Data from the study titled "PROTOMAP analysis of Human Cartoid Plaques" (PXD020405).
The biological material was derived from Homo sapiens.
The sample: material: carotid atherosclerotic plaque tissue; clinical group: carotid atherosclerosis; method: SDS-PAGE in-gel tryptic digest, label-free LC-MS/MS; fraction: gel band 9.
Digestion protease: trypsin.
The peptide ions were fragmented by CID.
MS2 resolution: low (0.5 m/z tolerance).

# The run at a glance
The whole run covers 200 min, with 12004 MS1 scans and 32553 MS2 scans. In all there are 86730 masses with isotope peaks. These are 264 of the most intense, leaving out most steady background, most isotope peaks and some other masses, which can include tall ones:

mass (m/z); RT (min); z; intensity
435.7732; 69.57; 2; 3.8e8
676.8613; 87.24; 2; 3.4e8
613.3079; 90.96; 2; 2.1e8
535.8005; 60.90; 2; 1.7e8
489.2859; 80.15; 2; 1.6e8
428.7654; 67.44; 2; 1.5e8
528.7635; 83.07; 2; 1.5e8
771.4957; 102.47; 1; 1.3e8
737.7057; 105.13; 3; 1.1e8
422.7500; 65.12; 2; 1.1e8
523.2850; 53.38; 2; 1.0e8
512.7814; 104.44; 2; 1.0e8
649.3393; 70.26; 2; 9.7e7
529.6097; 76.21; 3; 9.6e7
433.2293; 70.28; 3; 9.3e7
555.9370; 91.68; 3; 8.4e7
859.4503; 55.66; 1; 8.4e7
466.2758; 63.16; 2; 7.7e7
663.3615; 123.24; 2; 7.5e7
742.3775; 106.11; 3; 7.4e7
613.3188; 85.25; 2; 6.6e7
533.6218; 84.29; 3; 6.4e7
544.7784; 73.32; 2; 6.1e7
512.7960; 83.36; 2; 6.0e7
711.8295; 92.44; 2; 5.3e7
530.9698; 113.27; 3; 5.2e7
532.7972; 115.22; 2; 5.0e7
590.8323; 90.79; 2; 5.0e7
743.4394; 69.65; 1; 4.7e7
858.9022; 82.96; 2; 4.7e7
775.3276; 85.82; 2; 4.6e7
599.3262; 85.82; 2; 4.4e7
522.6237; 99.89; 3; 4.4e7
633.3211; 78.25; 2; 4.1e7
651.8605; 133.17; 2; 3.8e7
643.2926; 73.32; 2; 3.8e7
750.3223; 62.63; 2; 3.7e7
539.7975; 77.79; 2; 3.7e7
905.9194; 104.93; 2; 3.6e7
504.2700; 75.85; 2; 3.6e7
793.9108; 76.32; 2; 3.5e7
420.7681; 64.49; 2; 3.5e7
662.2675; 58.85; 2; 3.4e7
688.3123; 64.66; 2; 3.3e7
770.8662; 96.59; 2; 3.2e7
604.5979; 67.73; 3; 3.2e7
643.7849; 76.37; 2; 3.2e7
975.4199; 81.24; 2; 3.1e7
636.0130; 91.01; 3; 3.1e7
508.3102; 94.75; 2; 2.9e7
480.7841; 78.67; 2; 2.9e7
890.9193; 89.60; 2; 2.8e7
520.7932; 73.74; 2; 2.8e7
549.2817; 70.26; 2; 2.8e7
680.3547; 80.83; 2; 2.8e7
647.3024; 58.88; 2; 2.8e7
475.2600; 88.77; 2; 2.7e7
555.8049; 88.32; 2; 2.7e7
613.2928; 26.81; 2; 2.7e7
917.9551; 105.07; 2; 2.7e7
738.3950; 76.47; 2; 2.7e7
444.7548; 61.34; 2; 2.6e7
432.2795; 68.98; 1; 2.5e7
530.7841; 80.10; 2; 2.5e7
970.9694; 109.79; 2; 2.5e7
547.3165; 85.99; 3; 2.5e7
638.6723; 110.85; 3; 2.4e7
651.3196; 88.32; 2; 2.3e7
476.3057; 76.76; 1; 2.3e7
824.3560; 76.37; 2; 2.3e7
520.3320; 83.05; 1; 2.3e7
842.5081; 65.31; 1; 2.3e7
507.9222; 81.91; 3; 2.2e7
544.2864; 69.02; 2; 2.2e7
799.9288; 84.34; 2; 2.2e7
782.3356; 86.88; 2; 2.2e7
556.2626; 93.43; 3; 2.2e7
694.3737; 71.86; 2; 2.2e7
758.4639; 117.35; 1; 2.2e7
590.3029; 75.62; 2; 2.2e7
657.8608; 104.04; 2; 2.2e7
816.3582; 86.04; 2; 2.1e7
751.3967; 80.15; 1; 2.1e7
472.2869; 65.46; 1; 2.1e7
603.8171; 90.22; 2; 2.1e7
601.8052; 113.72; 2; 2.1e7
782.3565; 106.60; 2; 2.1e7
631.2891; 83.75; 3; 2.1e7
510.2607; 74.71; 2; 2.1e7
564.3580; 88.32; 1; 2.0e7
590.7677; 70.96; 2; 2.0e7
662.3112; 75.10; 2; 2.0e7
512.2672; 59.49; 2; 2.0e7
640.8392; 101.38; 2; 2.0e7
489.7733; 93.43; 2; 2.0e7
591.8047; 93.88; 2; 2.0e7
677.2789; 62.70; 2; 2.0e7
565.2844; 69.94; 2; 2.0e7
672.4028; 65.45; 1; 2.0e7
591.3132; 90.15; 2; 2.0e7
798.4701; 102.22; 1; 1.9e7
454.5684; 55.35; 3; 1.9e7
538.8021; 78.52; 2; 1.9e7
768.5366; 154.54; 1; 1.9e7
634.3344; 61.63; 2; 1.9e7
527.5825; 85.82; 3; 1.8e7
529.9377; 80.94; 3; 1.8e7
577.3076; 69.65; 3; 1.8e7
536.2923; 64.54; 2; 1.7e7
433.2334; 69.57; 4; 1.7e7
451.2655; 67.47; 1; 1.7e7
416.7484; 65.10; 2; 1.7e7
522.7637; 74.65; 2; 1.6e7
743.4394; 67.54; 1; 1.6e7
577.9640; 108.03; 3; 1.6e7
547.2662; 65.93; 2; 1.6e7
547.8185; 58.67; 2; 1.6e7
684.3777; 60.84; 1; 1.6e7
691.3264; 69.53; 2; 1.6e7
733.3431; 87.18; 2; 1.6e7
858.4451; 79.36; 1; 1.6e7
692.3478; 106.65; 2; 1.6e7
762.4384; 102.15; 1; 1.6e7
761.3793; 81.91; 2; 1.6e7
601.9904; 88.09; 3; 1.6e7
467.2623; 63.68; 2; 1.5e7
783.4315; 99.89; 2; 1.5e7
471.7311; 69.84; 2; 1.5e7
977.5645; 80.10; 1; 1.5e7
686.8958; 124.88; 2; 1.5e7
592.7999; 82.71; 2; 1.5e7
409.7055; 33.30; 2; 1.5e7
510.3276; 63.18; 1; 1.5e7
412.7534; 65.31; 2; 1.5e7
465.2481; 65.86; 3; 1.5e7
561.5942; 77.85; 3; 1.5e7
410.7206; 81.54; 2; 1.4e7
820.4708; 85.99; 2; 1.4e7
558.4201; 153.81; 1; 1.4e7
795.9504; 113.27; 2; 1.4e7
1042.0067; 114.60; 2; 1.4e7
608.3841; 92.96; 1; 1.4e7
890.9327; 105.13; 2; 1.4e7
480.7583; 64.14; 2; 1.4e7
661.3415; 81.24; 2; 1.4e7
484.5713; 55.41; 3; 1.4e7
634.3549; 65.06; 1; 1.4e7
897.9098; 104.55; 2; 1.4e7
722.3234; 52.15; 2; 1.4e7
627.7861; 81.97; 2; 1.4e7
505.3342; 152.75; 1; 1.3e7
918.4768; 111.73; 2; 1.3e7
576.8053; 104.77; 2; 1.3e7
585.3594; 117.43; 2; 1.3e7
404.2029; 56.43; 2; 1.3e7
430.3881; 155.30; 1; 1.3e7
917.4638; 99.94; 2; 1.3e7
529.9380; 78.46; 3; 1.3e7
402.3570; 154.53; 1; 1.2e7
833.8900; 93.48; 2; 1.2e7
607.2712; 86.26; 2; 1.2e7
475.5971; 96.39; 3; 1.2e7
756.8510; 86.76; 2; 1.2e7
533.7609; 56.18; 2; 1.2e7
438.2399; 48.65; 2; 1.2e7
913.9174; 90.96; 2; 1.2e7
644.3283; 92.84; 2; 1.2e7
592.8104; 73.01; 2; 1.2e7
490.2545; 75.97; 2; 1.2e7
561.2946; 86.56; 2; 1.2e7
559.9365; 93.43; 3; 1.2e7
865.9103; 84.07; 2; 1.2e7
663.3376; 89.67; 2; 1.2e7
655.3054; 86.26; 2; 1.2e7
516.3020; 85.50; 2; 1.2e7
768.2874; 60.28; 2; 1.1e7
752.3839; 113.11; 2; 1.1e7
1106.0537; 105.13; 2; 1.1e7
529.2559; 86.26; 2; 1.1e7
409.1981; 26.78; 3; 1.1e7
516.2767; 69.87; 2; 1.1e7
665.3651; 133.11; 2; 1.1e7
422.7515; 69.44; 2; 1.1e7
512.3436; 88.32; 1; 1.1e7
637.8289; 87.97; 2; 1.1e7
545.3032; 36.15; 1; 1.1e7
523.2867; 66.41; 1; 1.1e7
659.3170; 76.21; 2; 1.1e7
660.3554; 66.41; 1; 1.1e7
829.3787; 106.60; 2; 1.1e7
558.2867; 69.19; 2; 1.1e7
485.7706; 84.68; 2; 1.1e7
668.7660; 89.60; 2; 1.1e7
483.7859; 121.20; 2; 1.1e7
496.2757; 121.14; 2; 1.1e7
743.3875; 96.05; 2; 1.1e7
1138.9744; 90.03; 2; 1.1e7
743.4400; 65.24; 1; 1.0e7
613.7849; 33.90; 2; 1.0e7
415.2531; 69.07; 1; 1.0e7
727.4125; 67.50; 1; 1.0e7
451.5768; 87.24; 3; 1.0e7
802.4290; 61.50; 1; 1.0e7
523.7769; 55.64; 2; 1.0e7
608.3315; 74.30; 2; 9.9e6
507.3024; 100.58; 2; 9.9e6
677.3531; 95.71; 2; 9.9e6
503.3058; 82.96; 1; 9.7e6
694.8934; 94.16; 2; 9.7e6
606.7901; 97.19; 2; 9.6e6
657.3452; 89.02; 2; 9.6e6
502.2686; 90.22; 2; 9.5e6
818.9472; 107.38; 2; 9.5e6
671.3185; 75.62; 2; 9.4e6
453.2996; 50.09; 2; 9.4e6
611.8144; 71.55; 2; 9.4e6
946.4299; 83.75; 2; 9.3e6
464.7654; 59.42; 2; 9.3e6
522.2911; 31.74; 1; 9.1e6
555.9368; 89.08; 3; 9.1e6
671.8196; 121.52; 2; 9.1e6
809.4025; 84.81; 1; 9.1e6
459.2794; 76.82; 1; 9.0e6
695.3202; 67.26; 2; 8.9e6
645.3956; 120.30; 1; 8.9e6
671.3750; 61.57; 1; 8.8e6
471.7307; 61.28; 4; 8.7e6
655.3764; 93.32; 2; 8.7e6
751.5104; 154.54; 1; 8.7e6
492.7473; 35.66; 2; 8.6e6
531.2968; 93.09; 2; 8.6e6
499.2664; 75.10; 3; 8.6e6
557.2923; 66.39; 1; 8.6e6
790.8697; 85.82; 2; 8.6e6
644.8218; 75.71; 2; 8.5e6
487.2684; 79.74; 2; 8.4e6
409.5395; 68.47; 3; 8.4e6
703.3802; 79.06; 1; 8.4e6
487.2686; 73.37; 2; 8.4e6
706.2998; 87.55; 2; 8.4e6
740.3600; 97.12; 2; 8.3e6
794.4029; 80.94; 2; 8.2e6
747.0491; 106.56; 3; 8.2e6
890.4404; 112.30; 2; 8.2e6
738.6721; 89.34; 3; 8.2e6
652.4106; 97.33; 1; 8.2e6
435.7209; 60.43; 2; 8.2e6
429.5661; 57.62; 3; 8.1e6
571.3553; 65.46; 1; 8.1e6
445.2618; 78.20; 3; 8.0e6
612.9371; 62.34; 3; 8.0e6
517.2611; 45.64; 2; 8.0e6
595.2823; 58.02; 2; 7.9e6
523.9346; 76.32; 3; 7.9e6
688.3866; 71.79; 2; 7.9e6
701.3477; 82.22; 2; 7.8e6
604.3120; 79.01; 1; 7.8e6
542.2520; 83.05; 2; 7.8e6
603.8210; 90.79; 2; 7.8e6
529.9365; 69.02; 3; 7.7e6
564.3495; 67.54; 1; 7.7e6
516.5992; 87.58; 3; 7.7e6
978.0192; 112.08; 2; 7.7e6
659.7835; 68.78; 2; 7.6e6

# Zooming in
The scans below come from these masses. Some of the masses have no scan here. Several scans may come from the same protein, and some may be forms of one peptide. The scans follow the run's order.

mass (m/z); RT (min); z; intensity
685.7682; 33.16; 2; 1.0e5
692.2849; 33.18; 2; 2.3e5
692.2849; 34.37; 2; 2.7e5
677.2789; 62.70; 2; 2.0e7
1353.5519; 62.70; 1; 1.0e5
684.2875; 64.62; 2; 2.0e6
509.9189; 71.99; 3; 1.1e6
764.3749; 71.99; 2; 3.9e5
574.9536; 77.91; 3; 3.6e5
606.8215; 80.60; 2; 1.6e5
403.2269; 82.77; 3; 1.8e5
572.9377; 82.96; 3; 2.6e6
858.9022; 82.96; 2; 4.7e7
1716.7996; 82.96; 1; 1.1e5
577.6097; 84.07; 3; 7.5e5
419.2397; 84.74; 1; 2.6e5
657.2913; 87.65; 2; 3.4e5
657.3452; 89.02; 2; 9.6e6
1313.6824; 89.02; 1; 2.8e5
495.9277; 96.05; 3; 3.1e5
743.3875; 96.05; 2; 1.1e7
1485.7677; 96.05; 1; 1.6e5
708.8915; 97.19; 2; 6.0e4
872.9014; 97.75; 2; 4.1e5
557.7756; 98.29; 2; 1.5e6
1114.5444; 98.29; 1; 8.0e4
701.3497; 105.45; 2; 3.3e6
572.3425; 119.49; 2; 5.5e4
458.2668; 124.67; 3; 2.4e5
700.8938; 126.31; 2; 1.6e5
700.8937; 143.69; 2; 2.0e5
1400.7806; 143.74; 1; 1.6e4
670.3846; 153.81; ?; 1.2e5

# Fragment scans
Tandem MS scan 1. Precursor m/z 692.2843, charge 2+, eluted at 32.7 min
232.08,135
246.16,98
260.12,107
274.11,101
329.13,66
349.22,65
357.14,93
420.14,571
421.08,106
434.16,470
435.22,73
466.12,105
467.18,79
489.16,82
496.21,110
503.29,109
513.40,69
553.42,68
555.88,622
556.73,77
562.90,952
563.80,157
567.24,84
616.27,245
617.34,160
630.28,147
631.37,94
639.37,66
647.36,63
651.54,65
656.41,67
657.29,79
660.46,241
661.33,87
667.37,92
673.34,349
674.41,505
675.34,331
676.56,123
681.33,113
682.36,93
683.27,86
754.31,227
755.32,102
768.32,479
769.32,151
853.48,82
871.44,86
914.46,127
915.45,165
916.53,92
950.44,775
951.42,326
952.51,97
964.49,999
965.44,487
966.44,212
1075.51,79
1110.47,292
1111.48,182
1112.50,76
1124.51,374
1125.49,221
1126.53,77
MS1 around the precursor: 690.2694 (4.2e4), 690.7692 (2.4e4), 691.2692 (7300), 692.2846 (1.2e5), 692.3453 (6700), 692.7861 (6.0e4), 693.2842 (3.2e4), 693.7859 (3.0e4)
Ion assignments:
- 349.22: y2
- 496.21: y3
- 567.24: y4
- 681.33: y5
- 768.32: y6
- 434.16: y7++
- 964.49: y8
- 1124.51: y9
- 562.90: y9++
- 260.12: b2
- 420.14: b3
- 616.27: b5
- 871.44: b8-NH3
- 232.08: a2
- 489.16: a4
- 421.08: b3 M+1
- 769.32: y6 M+1
- 965.44: y8 M+1
- 1125.49: y9 M+1
Hits:
1. C[+57.0215]VC[+57.0215]PVSNAM[+15.9949]C[+71.0371]R - 0.70

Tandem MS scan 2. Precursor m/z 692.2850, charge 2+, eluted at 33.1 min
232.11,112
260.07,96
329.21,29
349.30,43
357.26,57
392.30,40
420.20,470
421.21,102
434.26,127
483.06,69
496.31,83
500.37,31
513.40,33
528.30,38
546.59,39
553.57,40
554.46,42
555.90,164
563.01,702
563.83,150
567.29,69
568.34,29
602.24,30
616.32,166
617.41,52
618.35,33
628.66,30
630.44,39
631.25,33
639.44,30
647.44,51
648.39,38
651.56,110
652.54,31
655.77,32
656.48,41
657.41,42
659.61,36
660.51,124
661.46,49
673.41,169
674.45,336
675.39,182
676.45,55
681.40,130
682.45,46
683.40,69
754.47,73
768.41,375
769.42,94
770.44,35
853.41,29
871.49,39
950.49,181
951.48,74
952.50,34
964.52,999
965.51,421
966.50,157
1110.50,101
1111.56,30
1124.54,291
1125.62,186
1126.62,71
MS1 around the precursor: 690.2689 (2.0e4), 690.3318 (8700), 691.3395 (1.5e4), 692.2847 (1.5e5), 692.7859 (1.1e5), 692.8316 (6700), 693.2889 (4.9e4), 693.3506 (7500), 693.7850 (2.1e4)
Ion assignments:
- 349.30: y2
- 496.31: y3
- 567.29: y4
- 681.40: y5
- 768.41: y6
- 434.26: y7++
- 964.52: y8
- 1124.54: y9
- 563.01: y9++
- 260.07: b2
- 420.20: b3
- 616.32: b5
- 871.49: b8-NH3
- 232.11: a2
- 392.30: a3
- 683.40: p-H2O++
- 421.21: b3 M+1
- 568.34: y4 M+1
- 617.41: b5 M+1
- 682.45: y5 M+1
- 769.42: y6 M+1
- 965.51: y8 M+1
- 1125.62: y9 M+1
Hits:
1. C[+57.0215]VC[+57.0215]PVSNAM[+15.9949]C[+71.0371]R - 0.75

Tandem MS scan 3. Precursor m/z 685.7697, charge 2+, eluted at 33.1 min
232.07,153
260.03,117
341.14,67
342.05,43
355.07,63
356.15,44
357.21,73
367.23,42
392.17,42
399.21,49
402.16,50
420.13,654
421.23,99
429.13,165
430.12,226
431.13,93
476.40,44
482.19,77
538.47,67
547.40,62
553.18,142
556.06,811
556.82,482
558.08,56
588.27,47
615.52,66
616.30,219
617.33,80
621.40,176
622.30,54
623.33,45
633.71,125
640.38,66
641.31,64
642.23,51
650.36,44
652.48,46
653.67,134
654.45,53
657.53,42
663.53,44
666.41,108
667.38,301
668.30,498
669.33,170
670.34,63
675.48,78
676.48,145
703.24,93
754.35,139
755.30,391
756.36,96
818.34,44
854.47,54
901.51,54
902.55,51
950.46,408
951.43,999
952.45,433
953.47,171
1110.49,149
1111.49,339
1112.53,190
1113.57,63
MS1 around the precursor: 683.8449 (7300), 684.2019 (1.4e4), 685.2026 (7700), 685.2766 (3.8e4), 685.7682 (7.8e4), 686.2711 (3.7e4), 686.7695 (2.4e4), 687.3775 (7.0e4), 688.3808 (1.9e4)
Ion assignments:
- 482.19: y3
- 553.18: y4
- 668.30: y5
- 755.30: y6
- 854.47: y7
- 951.43: y8
- 476.40: y8++
- 1111.49: y9
- 556.06: y9++
- 260.03: b2
- 420.13: b3
- 616.30: b5
- 703.24: b6
- 818.34: b7
- 402.16: b3-H2O
- 232.07: a2
- 392.17: a3
- 588.27: a5
- 421.23: b3 M+1
- 617.33: b5 M+1
- 669.33: y5 M+1
- 756.36: y6 M+1
- 952.45: y8 M+1
- 1112.53: y9 M+1
Hits:
1. C[+57.0215]VC[+57.0215]PVSN[+0.9840]AM[+15.9949]C[+57.0215]R - 0.99

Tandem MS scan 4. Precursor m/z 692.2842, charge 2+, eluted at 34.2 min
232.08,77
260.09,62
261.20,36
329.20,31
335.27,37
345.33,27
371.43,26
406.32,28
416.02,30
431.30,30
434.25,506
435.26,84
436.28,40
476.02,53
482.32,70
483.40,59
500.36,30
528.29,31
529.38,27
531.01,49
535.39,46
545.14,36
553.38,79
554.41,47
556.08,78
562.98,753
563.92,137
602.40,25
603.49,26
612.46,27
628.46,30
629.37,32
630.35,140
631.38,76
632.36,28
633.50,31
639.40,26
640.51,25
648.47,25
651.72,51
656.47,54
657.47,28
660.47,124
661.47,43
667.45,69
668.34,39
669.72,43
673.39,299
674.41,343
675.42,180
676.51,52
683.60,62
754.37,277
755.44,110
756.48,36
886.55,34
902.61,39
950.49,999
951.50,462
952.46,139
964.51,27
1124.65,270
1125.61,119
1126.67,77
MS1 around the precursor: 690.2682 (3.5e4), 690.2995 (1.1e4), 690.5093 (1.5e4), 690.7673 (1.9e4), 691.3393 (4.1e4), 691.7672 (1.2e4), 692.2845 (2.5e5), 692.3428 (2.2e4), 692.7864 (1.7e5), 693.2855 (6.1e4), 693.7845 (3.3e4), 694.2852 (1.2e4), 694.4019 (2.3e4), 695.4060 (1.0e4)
Against scan 3, this peptide measures about 13.03 Da heavier. Shared peaks include scan 3's y3 and y4. Moved by the same mass, divided by the ion's charge: that scan's y9 to 1124.65, y9++ to 562.98.
Ion assignments:
- 335.27: y2
- 482.32: y3
- 553.38: y4
- 667.45: y5
- 754.37: y6
- 950.49: y8
- 1124.65: y9
- 562.98: y9++
- 434.25: b3
- 630.35: b5
- 902.61: b8
- 535.39: y4-H2O
- 406.32: a3
- 602.40: a5
- 435.26: b3 M+1
- 631.38: b5 M+1
- 668.34: y5 M+1
- 755.44: y6 M+1
- 951.50: y8 M+1
- 1125.61: y9 M+1
Hits:
1. C[+57.0215]VC[+71.0371]PVSNAM[+15.9949]C[+57.0215]R - 0.90

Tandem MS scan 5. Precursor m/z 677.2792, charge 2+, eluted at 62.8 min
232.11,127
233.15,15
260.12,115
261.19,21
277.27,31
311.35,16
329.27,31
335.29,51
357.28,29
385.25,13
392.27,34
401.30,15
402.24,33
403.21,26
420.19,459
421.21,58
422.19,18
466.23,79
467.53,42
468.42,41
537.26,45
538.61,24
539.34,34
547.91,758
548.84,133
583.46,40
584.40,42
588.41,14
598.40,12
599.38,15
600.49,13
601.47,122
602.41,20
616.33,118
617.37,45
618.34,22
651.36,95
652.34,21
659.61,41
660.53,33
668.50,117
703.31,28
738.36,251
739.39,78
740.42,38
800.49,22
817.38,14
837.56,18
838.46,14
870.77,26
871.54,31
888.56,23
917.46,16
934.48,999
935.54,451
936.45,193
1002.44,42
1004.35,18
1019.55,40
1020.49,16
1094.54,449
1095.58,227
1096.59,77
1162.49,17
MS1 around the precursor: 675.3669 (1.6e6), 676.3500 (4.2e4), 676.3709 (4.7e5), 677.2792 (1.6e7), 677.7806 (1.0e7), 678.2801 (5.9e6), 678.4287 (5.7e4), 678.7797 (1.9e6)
Relative to scan 3, the neutral mass is about 16.98 Da lighter. Recurring here: scan 3's b2, b3, b5 and b6. Moved by the same mass, divided by the ion's charge: scan 3's y5 to 651.36, y6 to 738.36, y8 to 934.48, y9 to 1094.54, y9++ to 547.91.
Ion assignments:
- 335.29: y2
- 466.23: y3
- 537.26: y4
- 651.36: y5
- 738.36: y6
- 934.48: y8
- 1094.54: y9
- 547.91: y9++
- 260.12: b2
- 420.19: b3
- 616.33: b5
- 703.31: b6
- 817.38: b7
- 888.56: b8
- 1019.55: b9
- 402.24: b3-H2O
- 800.49: b7-NH3
- 871.54: b8-NH3
- 1002.44: b9-NH3
- 1162.49: b10-NH3
- 232.11: a2
- 392.27: a3
- 668.50: p-H2O++
- 421.21: b3 M+1
- 617.37: b5 M+1
- 652.34: y5 M+1
- 739.39: y6 M+1
- 935.54: y8 M+1
- 1020.49: b9 M+1
- 1095.58: y9 M+1
Hits:
1. C[+57.0215]VC[+57.0215]PVSNAMC[+57.0215]R - 0.99

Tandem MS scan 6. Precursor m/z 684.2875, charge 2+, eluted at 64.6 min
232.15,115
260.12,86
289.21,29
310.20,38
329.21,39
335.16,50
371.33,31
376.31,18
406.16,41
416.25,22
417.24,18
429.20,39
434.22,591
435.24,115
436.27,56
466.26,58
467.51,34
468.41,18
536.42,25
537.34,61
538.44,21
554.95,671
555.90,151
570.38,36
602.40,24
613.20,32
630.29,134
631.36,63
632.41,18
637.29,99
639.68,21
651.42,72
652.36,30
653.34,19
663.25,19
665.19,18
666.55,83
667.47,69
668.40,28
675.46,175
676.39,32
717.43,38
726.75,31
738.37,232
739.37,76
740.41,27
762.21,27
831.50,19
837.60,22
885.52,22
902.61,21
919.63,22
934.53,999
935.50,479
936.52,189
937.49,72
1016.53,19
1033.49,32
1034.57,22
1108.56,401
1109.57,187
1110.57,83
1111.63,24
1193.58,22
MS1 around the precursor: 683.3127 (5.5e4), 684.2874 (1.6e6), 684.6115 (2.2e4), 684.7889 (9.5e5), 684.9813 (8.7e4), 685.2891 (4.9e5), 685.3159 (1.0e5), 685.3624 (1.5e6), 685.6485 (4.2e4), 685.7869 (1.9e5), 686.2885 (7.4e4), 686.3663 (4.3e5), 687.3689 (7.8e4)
Against scan 5, the neutral mass is about 14.02 Da heavier. The peaks in common include that scan's b2, y2, y3, y4, y5, y6 and y8. Moved by the same mass: scan 5's b3 to 434.22, b5 to 630.29, b6 to 717.43, b7 to 831.50, b9 to 1033.49.
Ion assignments:
- 335.16: y2
- 466.26: y3
- 537.34: y4
- 651.42: y5
- 738.37: y6
- 934.53: y8
- 1108.56: y9
- 554.95: y9++
- 260.12: b2
- 434.22: b3
- 630.29: b5
- 717.43: b6
- 831.50: b7
- 1033.49: b9
- 1193.58: b10
- 416.25: b3-H2O
- 885.52: b8-NH3
- 1016.53: b9-NH3
- 232.15: a2
- 406.16: a3
- 602.40: a5
- 675.46: p-H2O++
- 435.24: b3 M+1
- 538.44: y4 M+1
- 631.36: b5 M+1
- 652.36: y5 M+1
- 739.37: y6 M+1
- 935.50: y8 M+1
- 1034.57: b9 M+1
- 1109.57: y9 M+1
Hits:
1. C[+57.0215]VC[+71.0371]PVSNAMC[+57.0215]R - 0.90

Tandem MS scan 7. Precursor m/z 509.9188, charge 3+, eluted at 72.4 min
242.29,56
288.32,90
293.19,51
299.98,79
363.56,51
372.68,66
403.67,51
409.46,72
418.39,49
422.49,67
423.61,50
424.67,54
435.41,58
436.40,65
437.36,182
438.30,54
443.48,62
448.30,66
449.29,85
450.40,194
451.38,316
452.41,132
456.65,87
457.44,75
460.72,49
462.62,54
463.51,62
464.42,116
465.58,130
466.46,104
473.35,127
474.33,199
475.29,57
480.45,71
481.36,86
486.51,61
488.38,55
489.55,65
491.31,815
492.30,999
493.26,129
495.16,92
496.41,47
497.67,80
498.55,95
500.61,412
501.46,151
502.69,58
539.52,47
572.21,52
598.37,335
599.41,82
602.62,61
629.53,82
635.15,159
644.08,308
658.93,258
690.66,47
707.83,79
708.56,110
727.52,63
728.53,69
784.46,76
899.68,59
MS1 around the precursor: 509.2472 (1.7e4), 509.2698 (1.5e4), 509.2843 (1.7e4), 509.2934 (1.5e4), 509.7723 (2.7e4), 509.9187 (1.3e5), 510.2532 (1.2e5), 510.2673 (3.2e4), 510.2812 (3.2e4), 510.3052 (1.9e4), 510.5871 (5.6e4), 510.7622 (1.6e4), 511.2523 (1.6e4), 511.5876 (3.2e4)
Ion assignments:
- 288.32: y2
- 451.38: y3
- 598.37: y4
- 727.52: y5
- 450.40: y7++
- 644.08: y11++
- 242.29: b2
- 500.61: b5
- 629.53: b6
- 539.52: b10++
- 452.41: y3 M+1
- 501.46: b5 M+1
- 599.41: y4 M+1
Hits:
1. IKSGNEN[+0.9840]GEFYLR - 0.90
2. IKSGN[+0.9840]ENGEFYLR - 0.10
Too few site-determining ions to place the modification firmly.

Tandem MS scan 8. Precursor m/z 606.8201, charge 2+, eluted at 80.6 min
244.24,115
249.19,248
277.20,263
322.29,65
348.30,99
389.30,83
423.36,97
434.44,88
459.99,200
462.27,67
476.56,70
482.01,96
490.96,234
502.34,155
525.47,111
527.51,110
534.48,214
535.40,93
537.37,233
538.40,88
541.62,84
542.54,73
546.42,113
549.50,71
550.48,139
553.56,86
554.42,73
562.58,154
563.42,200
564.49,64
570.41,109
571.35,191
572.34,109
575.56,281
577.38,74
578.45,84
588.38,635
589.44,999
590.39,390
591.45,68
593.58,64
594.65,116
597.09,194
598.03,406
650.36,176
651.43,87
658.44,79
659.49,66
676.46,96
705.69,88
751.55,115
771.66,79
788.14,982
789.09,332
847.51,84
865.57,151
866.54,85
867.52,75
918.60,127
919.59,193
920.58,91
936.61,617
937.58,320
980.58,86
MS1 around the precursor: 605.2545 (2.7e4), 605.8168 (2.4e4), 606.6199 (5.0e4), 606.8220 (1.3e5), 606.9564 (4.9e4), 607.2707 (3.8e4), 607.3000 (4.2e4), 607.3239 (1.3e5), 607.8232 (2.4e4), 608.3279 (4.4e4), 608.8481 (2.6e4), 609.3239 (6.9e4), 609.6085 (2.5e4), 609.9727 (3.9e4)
Ion assignments:
- 322.29: y2
- 423.36: y3
- 537.37: y4
- 650.36: y5
- 751.55: y6
- 865.57: y7
- 936.61: y8
- 550.48: y9++
- 277.20: b2
- 348.30: b3
- 462.27: b4
- 563.42: b5
- 676.46: b6
- 847.51: y7-H2O
- 918.60: y8-H2O
- 919.59: y8-NH3
- 546.42: b5-NH3
- 658.44: b6-H2O
- 249.19: a2
- 598.03: p-H2O++
- 538.40: y4 M+1
- 564.49: b5 M+1
- 651.43: y5 M+1
- 866.54: y7 M+1
- 920.58: y8-NH3 M+1
- 937.58: y8 M+1
Hits:
1. IYANTINTFR - 0.99

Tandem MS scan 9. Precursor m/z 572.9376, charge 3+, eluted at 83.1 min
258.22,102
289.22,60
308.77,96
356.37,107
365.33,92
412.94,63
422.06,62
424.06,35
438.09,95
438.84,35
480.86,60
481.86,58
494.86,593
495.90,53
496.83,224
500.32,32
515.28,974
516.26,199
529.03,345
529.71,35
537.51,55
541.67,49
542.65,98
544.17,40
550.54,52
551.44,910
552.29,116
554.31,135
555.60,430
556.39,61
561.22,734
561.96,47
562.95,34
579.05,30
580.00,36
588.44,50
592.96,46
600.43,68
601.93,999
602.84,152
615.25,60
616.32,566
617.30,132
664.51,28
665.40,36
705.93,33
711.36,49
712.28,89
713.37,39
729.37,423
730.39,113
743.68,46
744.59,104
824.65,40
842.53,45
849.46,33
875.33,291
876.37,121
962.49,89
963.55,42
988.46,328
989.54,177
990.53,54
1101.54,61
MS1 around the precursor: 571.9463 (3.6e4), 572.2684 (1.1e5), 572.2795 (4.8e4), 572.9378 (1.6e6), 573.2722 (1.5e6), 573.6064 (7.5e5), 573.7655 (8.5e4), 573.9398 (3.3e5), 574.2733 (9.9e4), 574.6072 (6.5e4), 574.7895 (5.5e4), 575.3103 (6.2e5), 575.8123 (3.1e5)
Ion assignments:
- 289.22: y2
- 515.28: y4
- 258.22: y4++
- 616.32: y5
- 308.77: y5++
- 729.37: y6
- 365.33: y6++
- 842.53: y7
- 500.32: b4
- 615.25: b5
- 712.28: b6
- 875.33: b7
- 438.09: b7++
- 988.46: b8
- 494.86: b8++
- 1101.54: b9
- 551.44: b9++
- 601.93: b10++
- 711.36: y6-H2O
- 744.59: y12-H2O++
- 705.93: b12-H2O++
- 516.26: y4 M+1
- 617.30: y5 M+1
- 713.37: b6 M+1
- 730.39: y6 M+1
- 876.37: b7 M+1
- 989.54: b8 M+1
Hits:
1. NPC[+57.0215]QDPYILTPENR - 0.99

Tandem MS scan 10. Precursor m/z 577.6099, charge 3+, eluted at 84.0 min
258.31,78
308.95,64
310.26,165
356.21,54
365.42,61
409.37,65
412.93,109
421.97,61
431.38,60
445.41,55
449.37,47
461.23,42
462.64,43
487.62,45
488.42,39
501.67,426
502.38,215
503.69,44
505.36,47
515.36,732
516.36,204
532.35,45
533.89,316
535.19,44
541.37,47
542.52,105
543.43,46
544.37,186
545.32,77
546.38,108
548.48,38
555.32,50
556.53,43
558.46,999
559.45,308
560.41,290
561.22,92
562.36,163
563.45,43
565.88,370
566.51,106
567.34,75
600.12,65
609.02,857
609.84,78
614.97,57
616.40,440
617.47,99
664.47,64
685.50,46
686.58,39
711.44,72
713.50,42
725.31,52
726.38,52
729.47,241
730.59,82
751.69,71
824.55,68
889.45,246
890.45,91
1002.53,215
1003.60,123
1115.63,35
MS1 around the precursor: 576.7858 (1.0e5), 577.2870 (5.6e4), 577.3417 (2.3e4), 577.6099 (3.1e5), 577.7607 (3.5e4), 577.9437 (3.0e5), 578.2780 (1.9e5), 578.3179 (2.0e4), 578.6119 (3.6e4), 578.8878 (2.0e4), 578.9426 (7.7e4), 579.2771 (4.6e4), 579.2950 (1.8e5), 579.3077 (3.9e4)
Ion assignments:
- 515.36: y4
- 616.40: y5
- 729.47: y6
- 365.42: y6++
- 421.97: y7++
- 726.38: b6
- 889.45: b7
- 445.41: b7++
- 1002.53: b8
- 501.67: b8++
- 1115.63: b9
- 558.46: b9++
- 609.02: b10++
- 711.44: y6-H2O
- 824.55: y7-H2O
- 412.93: y7-H2O++
- 516.36: y4 M+1
- 617.47: y5 M+1
- 730.59: y6 M+1
- 890.45: b7 M+1
- 1003.60: b8 M+1
Hits:
1. NPC[+71.0371]QDPYILTPENR - 0.35

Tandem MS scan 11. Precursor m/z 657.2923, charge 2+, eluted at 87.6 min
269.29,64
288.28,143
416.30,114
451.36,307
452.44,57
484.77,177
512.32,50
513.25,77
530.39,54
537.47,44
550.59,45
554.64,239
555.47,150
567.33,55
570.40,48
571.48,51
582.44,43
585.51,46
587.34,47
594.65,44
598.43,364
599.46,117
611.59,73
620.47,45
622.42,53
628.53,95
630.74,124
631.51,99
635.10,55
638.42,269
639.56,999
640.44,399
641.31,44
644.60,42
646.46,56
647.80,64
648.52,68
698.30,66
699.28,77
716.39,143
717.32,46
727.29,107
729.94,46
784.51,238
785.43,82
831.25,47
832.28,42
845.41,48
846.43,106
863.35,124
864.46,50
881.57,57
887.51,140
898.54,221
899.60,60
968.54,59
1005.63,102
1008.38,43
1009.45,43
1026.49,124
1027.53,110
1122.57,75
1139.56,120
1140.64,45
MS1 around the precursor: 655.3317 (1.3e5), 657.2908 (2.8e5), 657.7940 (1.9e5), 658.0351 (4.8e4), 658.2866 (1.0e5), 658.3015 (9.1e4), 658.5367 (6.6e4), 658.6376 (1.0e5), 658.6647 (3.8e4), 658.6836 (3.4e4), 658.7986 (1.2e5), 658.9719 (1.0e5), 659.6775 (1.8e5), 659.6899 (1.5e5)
Compared with scan 7, the neutral mass is about 214.16 Da lighter. Recurring here: that scan's y2, y3 and y4.
Ion assignments:
- 288.28: y2
- 451.36: y3
- 598.43: y4
- 784.51: y6
- 898.54: y7
- 1027.53: y8
- 571.48: y9++
- 416.30: b4
- 530.39: b5
- 587.34: b6
- 716.39: b7
- 863.35: b8
- 1026.49: b9
- 1139.56: b10
- 881.57: y7-NH3
- 269.29: b3-H2O
- 512.32: b5-H2O
- 513.25: b5-NH3
- 698.30: b7-H2O
- 699.28: b7-NH3
- 845.41: b8-H2O
- 846.43: b8-NH3
- 1008.38: b9-H2O
- 1009.45: b9-NH3
- 1122.57: b10-NH3
- 648.52: p-H2O++
- 452.44: y3 M+1
- 599.46: y4 M+1
- 717.32: b7 M+1
- 785.43: y6 M+1
- 864.46: b8 M+1
- 899.60: y7 M+1
- 1140.64: b10 M+1
Hits:
1. [+27.9949]-SGNENGEFYLR - 0.65
2. S[+27.9949]GNENGEFYLR - 0.20
Too few site-determining ions to place the modification firmly.

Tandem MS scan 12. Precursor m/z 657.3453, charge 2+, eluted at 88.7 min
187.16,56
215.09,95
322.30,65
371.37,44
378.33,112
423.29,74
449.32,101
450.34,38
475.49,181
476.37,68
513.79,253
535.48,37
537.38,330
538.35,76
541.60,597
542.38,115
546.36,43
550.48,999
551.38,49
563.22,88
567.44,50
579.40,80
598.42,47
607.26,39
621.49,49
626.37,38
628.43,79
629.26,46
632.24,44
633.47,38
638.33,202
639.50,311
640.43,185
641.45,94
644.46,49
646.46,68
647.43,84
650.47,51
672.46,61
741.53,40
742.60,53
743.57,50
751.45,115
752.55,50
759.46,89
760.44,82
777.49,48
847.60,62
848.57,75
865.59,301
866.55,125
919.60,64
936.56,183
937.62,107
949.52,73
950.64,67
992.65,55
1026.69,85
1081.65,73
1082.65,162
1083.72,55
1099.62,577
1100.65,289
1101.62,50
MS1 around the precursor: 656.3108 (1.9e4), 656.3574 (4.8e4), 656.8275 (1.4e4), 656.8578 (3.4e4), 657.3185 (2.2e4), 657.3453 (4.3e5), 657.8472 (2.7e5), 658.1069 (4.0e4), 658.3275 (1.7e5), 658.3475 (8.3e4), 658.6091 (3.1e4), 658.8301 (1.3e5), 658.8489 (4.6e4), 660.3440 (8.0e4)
Against scan 8, the neutral mass is about 101.05 Da heavier. The peaks in common include that scan's y2, y3, y4, y5, y6, y7, y8 and y9++. Moved by the same mass: that scan's b2 to 378.33 (b3 here), b3 to 449.32 (b4 here), b4 to 563.22 (b5 here), b6 to 777.49 (b7 here).
Ion assignments:
- 322.30: y2
- 423.29: y3
- 537.38: y4
- 650.47: y5
- 751.45: y6
- 865.59: y7
- 936.56: y8
- 1099.62: y9
- 550.48: y9++
- 215.09: b2
- 378.33: b3
- 449.32: b4
- 563.22: b5
- 777.49: b7
- 992.65: b9
- 847.60: y7-H2O
- 848.57: y7-NH3
- 919.60: y8-NH3
- 1081.65: y9-H2O
- 1082.65: y9-NH3
- 541.60: y9-H2O++
- 546.36: b5-NH3
- 646.46: b6-H2O
- 647.43: b6-NH3
- 759.46: b7-H2O
- 187.16: a2
- 450.34: b4 M+1
- 538.35: y4 M+1
- 752.55: y6 M+1
- 866.55: y7 M+1
- 937.62: y8 M+1
- 1083.72: y9-NH3 M+1
- 1100.65: y9 M+1
Hits:
1. TIYANTINTFR - 0.99

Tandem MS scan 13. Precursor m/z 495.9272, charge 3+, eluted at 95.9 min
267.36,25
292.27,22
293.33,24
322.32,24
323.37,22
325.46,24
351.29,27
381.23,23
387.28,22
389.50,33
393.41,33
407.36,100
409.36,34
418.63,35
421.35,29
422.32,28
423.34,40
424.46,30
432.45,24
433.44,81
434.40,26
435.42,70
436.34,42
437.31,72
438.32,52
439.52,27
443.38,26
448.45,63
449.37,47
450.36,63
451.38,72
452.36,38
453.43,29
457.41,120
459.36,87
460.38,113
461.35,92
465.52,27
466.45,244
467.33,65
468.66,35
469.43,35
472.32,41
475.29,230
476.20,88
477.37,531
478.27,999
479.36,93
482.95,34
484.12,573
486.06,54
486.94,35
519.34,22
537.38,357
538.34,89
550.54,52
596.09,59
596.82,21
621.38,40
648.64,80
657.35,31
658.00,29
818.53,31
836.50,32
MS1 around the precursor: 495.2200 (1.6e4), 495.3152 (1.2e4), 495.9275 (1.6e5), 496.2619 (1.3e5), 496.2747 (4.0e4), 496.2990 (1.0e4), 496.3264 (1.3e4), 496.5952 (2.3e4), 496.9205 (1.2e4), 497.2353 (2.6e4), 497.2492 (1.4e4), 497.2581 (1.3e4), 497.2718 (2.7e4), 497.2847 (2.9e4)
Against scan 12, this peptide measures about 172.08 Da heavier. The peaks in common include scan 12's y2, y3 and y4. Moved by the same mass: scan 12's b2 to 387.28 (b4 here), b4 to 621.38 (b6 here).
Ion assignments:
- 322.32: y2
- 423.34: y3
- 537.38: y4
- 433.44: y7++
- 387.28: b4
- 621.38: b6
- 836.50: b8
- 475.29: b9++
- 466.45: b9-H2O++
- 538.34: y4 M+1
Hits:
1. ATTIYANTINTFR - 0.85

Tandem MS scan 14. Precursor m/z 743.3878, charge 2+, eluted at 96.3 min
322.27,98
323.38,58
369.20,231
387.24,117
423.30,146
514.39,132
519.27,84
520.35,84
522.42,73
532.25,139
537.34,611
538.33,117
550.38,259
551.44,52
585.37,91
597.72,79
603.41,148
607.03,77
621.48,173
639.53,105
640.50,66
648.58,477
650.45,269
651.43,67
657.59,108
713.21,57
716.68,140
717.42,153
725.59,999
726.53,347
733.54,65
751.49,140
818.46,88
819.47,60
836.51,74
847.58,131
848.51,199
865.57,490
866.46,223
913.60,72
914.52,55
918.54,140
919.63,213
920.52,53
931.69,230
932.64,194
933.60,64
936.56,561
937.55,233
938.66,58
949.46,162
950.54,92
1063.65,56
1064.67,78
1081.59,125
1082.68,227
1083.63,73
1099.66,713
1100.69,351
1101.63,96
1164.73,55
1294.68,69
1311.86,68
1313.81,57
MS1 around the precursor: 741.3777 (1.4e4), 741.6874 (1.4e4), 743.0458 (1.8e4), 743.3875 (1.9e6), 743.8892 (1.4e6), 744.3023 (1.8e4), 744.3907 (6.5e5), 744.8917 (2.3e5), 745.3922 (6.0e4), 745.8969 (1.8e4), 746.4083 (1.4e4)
The same neutral mass as scan 13, in a different charge state and at about the same time. Shared peaks include that scan's b4, b6, b8, y2, y3 and y4.
Ion assignments:
- 322.27: y2
- 423.30: y3
- 537.34: y4
- 650.45: y5
- 751.49: y6
- 865.57: y7
- 936.56: y8
- 1099.66: y9
- 607.03: y10++
- 1313.81: y11
- 657.59: y11++
- 387.24: b4
- 550.38: b5
- 621.48: b6
- 836.51: b8
- 949.46: b9
- 1063.65: b10
- 1164.73: b11
- 1311.86: b12
- 519.27: y4-H2O
- 733.54: y6-H2O
- 847.58: y7-H2O
- 848.51: y7-NH3
- 918.54: y8-H2O
- 919.63: y8-NH3
- 1081.59: y9-H2O
- 1082.68: y9-NH3
- 648.58: y11-H2O++
- 369.20: b4-H2O
- 603.41: b6-H2O
- 717.42: b7-H2O
- 818.46: b8-H2O
- 1294.68: b12-NH3
- 522.42: a5
- 538.33: y4 M+1
- 551.44: b5 M+1
- 651.43: y5 M+1
- 866.46: y7 M+1
- 920.52: y8-NH3 M+1
- 937.55: y8 M+1
- 950.54: b9 M+1
- 1083.63: y9-NH3 M+1
- 1100.69: y9 M+1
Hits:
1. ATTIYANTINTFR - 0.99

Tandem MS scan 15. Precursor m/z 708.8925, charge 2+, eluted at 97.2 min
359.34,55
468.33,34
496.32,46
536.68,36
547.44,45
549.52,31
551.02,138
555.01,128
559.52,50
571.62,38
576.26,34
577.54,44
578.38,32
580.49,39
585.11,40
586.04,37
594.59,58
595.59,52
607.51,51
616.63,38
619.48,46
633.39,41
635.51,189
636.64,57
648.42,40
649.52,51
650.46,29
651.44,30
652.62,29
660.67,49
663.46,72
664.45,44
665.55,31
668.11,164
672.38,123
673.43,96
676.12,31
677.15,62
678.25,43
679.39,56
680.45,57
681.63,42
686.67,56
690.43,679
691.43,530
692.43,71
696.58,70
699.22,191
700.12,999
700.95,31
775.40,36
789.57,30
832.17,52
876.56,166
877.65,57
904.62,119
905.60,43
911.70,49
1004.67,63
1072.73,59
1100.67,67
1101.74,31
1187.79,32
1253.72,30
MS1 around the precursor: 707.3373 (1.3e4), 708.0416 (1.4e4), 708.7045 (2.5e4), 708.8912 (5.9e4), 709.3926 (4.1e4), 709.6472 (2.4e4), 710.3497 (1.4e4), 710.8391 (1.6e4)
Ion assignments:
- 359.34: y3
- 789.57: y7
- 876.56: y8
- 1072.73: y10
- 699.22: b7
- 1253.72: b12-NH3
- 700.12: p-H2O++
- 877.65: y8 M+1
Hits:
1. [+27.9949]-QTSPVSAM[+15.9949]LVLVK - 0.40
2. QTSPVS[+27.9949]AM[+15.9949]LVLVK - 0.35
3. QTS[+27.9949]PVSAM[+15.9949]LVLVK - 0.05
Too few site-determining ions to place the modification firmly.

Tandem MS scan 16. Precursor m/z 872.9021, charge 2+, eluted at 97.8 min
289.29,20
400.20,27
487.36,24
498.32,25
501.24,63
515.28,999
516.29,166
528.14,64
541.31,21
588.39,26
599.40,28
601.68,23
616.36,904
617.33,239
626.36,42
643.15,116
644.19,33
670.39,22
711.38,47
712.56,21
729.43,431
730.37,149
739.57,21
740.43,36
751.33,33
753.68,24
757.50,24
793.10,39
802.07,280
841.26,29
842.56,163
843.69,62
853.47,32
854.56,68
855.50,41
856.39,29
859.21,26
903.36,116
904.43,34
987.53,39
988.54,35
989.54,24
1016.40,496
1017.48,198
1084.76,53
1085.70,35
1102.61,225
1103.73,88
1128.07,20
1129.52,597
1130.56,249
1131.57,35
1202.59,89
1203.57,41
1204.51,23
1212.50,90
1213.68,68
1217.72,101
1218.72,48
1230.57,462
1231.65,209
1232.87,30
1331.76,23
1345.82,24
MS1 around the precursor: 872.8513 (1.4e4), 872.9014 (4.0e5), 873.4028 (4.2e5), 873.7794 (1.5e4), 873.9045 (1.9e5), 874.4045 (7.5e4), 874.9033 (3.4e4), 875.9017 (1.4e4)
Against scan 9, this peptide measures about 28.00 Da heavier. Recurring here: scan 9's y2, y4, y5, y6 and y7. Shifted by that mass: that scan's b4 to 528.14, b5 to 643.15, b6 to 740.43, b7 to 903.36, b8 to 1016.40.
Ion assignments:
- 289.29: y2
- 515.28: y4
- 616.36: y5
- 729.43: y6
- 842.56: y7
- 1102.61: y9
- 1217.72: y10
- 1345.82: y11
- 802.07: y13++
- 528.14: b4
- 643.15: b5
- 740.43: b6
- 903.36: b7
- 1016.40: b8
- 1129.52: b9
- 1230.57: b10
- 498.32: y4-NH3
- 599.40: y5-NH3
- 711.38: y6-H2O
- 987.53: y8-H2O
- 626.36: b5-NH3
- 1212.50: b10-H2O
- 1202.59: a10
- 516.29: y4 M+1
- 617.33: y5 M+1
- 644.19: b5 M+1
- 712.56: y6-H2O M+1
- 730.37: y6 M+1
- 843.69: y7 M+1
- 904.43: b7 M+1
- 1017.48: b8 M+1
- 1103.73: y9 M+1
- 1130.56: b9 M+1
- 1218.72: y10 M+1
- 1231.65: b10 M+1
Hits:
1. [+27.9949]-NPC[+57.0215]QDPYILTPENR - 0.90

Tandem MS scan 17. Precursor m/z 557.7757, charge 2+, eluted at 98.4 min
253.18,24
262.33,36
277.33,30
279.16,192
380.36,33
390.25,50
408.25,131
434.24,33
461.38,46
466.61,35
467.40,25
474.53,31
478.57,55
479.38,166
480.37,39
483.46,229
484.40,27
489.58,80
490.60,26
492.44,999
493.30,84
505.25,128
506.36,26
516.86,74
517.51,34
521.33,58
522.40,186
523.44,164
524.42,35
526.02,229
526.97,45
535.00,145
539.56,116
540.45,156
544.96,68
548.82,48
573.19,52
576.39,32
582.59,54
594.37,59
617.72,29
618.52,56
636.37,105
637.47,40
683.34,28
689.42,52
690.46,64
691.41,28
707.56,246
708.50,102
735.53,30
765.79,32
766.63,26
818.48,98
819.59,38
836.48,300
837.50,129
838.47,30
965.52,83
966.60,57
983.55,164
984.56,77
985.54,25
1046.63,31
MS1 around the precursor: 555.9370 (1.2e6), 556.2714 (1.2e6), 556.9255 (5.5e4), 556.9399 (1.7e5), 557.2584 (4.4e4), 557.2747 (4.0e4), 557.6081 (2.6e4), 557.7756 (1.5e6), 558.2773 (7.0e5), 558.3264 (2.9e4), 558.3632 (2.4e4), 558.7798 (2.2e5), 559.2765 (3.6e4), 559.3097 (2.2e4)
Ion assignments:
- 279.16: y2
- 408.25: y3
- 521.33: y4
- 636.37: y5
- 735.53: y6
- 380.36: b3
- 479.38: b4
- 594.37: b5
- 707.56: b6
- 836.48: b7
- 983.55: b8
- 492.44: b8++
- 390.25: y3-H2O
- 461.38: b4-H2O
- 576.39: b5-H2O
- 689.42: b6-H2O
- 818.48: b7-H2O
- 965.52: b8-H2O
- 480.37: b4 M+1
- 637.47: y5 M+1
- 708.50: b6 M+1
- 819.59: b7-H2O M+1
- 837.50: b7 M+1
- 966.60: b8-H2O M+1
- 984.56: b8 M+1
Hits:
1. EHIVDLEM[+15.9949]L - 0.99

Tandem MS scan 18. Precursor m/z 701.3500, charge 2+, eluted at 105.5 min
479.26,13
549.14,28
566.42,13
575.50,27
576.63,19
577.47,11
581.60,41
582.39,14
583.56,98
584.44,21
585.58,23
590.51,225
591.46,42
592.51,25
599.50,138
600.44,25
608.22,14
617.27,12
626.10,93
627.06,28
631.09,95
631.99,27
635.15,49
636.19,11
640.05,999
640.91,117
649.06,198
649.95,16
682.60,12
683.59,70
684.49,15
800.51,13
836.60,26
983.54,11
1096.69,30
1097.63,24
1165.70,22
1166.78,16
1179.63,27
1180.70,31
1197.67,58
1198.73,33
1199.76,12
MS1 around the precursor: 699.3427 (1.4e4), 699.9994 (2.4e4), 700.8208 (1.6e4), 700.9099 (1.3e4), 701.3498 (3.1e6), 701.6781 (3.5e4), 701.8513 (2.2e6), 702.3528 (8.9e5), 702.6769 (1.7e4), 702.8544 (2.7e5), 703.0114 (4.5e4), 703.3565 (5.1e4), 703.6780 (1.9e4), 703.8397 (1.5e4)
Ion assignments:
- 836.60: b7
- 1096.69: b9
- 1197.67: b10
- 599.50: b10++
- 649.06: b11++
- 1179.63: b10-H2O
- 590.51: b10-H2O++
- 640.05: b11-H2O++
- 1097.63: b9 M+1
- 1198.73: b10 M+1
Hits:
1. EHIVDLEM[+15.9949]LTVS - 0.98

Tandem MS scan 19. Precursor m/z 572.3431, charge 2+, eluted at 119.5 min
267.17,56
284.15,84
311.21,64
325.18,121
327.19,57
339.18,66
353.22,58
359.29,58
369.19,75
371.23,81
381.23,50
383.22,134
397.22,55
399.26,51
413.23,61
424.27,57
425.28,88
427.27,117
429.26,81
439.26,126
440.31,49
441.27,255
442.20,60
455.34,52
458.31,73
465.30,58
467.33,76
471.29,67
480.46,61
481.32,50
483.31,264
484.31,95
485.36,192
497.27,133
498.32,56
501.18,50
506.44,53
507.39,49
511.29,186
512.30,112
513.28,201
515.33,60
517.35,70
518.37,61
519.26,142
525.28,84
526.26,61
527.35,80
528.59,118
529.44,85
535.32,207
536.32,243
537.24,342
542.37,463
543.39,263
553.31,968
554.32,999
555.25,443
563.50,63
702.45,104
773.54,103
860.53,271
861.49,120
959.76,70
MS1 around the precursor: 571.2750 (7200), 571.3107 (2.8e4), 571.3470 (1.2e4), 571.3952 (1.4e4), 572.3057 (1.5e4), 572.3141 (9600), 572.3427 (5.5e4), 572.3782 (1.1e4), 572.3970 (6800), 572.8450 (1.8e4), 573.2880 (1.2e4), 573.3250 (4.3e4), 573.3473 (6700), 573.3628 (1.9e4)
Ion assignments:
- 359.29: y3
- 458.31: y4
- 702.45: y6
- 773.54: y7
- 860.53: y8
- 480.46: y9++
- 284.15: b3
- 371.23: b4
- 441.27: y4-NH3
- 353.22: b4-H2O
- 424.27: b5-H2O
- 861.49: y8 M+1
Hits:
1. SPVSAMLVLVK - 0.99

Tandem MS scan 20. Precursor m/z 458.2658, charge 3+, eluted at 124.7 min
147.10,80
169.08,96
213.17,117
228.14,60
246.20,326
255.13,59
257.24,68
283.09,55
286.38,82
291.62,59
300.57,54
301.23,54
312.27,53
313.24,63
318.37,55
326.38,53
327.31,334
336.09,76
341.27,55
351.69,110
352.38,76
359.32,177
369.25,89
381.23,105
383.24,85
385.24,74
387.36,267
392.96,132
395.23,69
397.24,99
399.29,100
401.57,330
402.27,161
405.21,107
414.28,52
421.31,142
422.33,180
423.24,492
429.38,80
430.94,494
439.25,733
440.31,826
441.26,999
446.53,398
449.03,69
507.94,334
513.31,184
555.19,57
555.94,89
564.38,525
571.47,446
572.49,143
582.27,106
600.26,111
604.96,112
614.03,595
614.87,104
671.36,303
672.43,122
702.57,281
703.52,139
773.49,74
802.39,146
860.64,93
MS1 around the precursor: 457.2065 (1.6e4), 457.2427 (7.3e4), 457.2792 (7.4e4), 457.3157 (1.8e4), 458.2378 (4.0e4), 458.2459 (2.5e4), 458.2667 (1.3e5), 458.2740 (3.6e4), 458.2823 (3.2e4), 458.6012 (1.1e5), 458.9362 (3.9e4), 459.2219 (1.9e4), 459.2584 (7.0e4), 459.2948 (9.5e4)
Against scan 19, this peptide measures about 229.10 Da heavier. Shared peaks include scan 19's y3, y6, y7 and y8. Moved by the same mass: scan 19's b3 to 513.31 (b5 here), b4 to 600.26 (b6 here).
Ion assignments:
- 147.10: y1
- 246.20: y2
- 359.32: y3
- 571.47: y5
- 286.38: y5++
- 702.57: y6
- 351.69: y6++
- 773.49: y7
- 387.36: y7++
- 860.64: y8
- 430.94: y8++
- 414.28: b4
- 513.31: b5
- 600.26: b6
- 671.36: b7
- 802.39: b8
- 401.57: b8++
- 507.94: b10++
- 564.38: b11++
- 614.03: b12++
- 228.14: y2-H2O
- 341.27: y3-H2O
- 440.31: y4-H2O
- 213.17: b2-NH3
- 397.24: b4-NH3
- 327.31: b7-H2O++
- 392.96: b8-H2O++
- 604.96: b12-H2O++
- 672.43: b7 M+1
- 703.52: y6 M+1
Hits:
1. QTSPVSAMLVLVK - 0.99

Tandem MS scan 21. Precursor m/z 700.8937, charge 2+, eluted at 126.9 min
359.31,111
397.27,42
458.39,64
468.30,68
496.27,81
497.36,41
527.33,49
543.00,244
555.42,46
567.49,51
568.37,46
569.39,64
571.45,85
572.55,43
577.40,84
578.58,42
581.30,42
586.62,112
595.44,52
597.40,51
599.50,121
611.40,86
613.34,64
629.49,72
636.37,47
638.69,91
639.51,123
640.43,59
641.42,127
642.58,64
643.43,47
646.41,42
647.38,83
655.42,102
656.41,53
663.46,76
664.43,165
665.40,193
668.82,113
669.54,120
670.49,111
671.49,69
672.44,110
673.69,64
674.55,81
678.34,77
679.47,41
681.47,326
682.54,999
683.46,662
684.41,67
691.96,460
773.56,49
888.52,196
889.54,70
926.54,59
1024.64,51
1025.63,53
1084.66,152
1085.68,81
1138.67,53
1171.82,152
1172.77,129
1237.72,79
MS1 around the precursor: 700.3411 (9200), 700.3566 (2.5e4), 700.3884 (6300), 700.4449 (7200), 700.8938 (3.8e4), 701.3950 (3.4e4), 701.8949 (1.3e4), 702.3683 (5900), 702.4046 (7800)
Relative to scan 20, this peptide measures about 28.00 Da heavier. Recurring here: that scan's y3, y5 and y7. Moved by the same mass: that scan's y8 to 888.52.
Ion assignments:
- 359.31: y3
- 458.39: y4
- 571.45: y5
- 773.56: y7
- 888.52: y8
- 1084.66: y10
- 543.00: y10++
- 1171.82: y11
- 586.62: y11++
- 577.40: y11-H2O++
- 397.27: b4-NH3
- 496.27: b5-NH3
- 681.47: b7-H2O
- 926.54: b9-NH3
- 1024.64: b10-H2O
- 1025.63: b10-NH3
- 1138.67: b11-NH3
- 1237.72: b12-NH3
- 691.96: p-H2O++
- 572.55: y5 M+1
- 889.54: y8 M+1
- 1085.68: y10 M+1
- 1172.77: y11 M+1
Hits:
1. QTSPVS[+27.9949]AMLVLVK - 0.90

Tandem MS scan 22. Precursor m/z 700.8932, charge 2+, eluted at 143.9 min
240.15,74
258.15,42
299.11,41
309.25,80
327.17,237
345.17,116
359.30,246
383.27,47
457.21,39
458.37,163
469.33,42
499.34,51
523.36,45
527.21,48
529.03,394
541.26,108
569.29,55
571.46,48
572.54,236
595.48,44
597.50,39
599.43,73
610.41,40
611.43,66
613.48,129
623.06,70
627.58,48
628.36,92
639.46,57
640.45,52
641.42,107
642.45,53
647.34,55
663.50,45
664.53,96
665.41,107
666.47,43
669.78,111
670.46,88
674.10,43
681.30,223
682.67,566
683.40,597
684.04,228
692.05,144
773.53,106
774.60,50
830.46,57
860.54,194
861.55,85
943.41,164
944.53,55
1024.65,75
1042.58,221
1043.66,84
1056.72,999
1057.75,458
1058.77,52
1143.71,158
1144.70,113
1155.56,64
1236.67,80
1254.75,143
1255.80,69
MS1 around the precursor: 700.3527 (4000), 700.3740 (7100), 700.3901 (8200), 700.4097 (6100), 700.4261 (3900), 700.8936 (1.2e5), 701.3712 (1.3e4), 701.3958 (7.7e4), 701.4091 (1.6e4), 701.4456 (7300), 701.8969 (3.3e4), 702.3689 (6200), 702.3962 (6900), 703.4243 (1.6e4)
Same precursor as scan 21, but 17 min later. A modification may sit on another residue here, which would move the fragments between the two sites. The peaks in common include scan 21's y3, y4, y5 and y7.
Ion assignments:
- 359.30: y3
- 458.37: y4
- 571.46: y5
- 773.53: y7
- 860.54: y8
- 1056.72: y10
- 529.03: y10++
- 1143.71: y11
- 572.54: y11++
- 623.06: y12++
- 258.15: b2
- 345.17: b3
- 541.26: b5
- 628.36: b6
- 830.46: b8
- 943.41: b9
- 1042.58: b10
- 1155.56: b11
- 1254.75: b12
- 240.15: b2-H2O
- 327.17: b3-H2O
- 523.36: b5-H2O
- 610.41: b6-H2O
- 611.43: b6-NH3
- 681.30: b7-H2O
- 1024.65: b10-H2O
- 1236.67: b12-H2O
- 692.05: p-H2O++
- 774.60: y7 M+1
- 861.55: y8 M+1
- 944.53: b9 M+1
- 1043.66: b10 M+1
- 1057.75: y10 M+1
- 1144.70: y11 M+1
- 1255.80: b12 M+1
Hits:
1. [+27.9949]-QTSPVSAMLVLVK - 0.85
2. QT[+27.9949]SPVSAMLVLVK - 0.05
Too few site-determining ions to place the modification firmly.

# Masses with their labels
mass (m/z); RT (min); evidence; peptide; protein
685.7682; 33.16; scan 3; C[+57.0215]VC[+57.0215]PVSN[+0.9840]AM[+15.9949]C[+57.0215]R; EFEMP1
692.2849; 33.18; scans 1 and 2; C[+57.0215]VC[+57.0215]PVSNAM[+15.9949]C[+71.0371]R (uncertain); EFEMP1, if the peptide is right
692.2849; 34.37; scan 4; C[+57.0215]VC[+71.0371]PVSNAM[+15.9949]C[+57.0215]R; EFEMP1
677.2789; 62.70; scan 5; C[+57.0215]VC[+57.0215]PVSNAMC[+57.0215]R; EFEMP1
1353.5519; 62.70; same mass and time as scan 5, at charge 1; C[+57.0215]VC[+57.0215]PVSNAMC[+57.0215]R; EFEMP1
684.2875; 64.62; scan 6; C[+57.0215]VC[+71.0371]PVSNAMC[+57.0215]R; EFEMP1
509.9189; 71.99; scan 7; IKSGNEN[+0.9840]GEFYLR (site uncertain); EFEMP1
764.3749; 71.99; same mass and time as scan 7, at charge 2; IKSGNEN[+0.9840]GEFYLR (site uncertain); EFEMP1
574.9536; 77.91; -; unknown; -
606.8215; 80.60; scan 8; IYANTINTFR; EFEMP1
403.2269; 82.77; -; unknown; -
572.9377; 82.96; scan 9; NPC[+57.0215]QDPYILTPENR; EFEMP1
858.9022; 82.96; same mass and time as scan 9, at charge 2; NPC[+57.0215]QDPYILTPENR; EFEMP1
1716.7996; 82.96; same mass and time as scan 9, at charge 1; NPC[+57.0215]QDPYILTPENR; EFEMP1
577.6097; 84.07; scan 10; NPC[+71.0371]QDPYILTPENR (only a guess); EFEMP1, if the peptide is right
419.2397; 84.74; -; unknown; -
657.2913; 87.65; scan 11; [+27.9949]-SGNENGEFYLR (site uncertain); EFEMP1
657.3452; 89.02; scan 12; TIYANTINTFR; EFEMP1
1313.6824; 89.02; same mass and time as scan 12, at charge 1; TIYANTINTFR; EFEMP1
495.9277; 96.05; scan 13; ATTIYANTINTFR; EFEMP1
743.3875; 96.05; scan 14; ATTIYANTINTFR; EFEMP1
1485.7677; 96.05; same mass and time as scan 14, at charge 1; ATTIYANTINTFR; EFEMP1
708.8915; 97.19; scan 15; [+27.9949]-QTSPVSAM[+15.9949]LVLVK (site uncertain); EFEMP1
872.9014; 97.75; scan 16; [+27.9949]-NPC[+57.0215]QDPYILTPENR; EFEMP1
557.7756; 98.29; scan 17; EHIVDLEM[+15.9949]L; EFEMP1
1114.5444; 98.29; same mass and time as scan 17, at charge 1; EHIVDLEM[+15.9949]L; EFEMP1
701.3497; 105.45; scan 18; EHIVDLEM[+15.9949]LTVS; EFEMP1
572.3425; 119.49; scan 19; SPVSAMLVLVK; EFEMP1
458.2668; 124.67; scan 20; QTSPVSAMLVLVK; EFEMP1
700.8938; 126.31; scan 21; QTSPVS[+27.9949]AMLVLVK; EFEMP1
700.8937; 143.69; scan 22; [+27.9949]-QTSPVSAMLVLVK (site uncertain); EFEMP1
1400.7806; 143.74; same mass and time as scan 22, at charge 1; [+27.9949]-QTSPVSAMLVLVK (site uncertain); EFEMP1
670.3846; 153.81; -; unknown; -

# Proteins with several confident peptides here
- Scans 3, 4, 5, 6, 7, 8, 9, 11, 12, 13, 14, 15, 16, 17, 18, 19, 20, 21 and 22: 11 peptides of EGF-containing fibulin-like extracellular matrix protein 1 (EFEMP1, Q12805). These scans cover residues 363-387, 415-453 and 460-471 of its 493 residues. Scans 1, 2 and 10 may belong here too.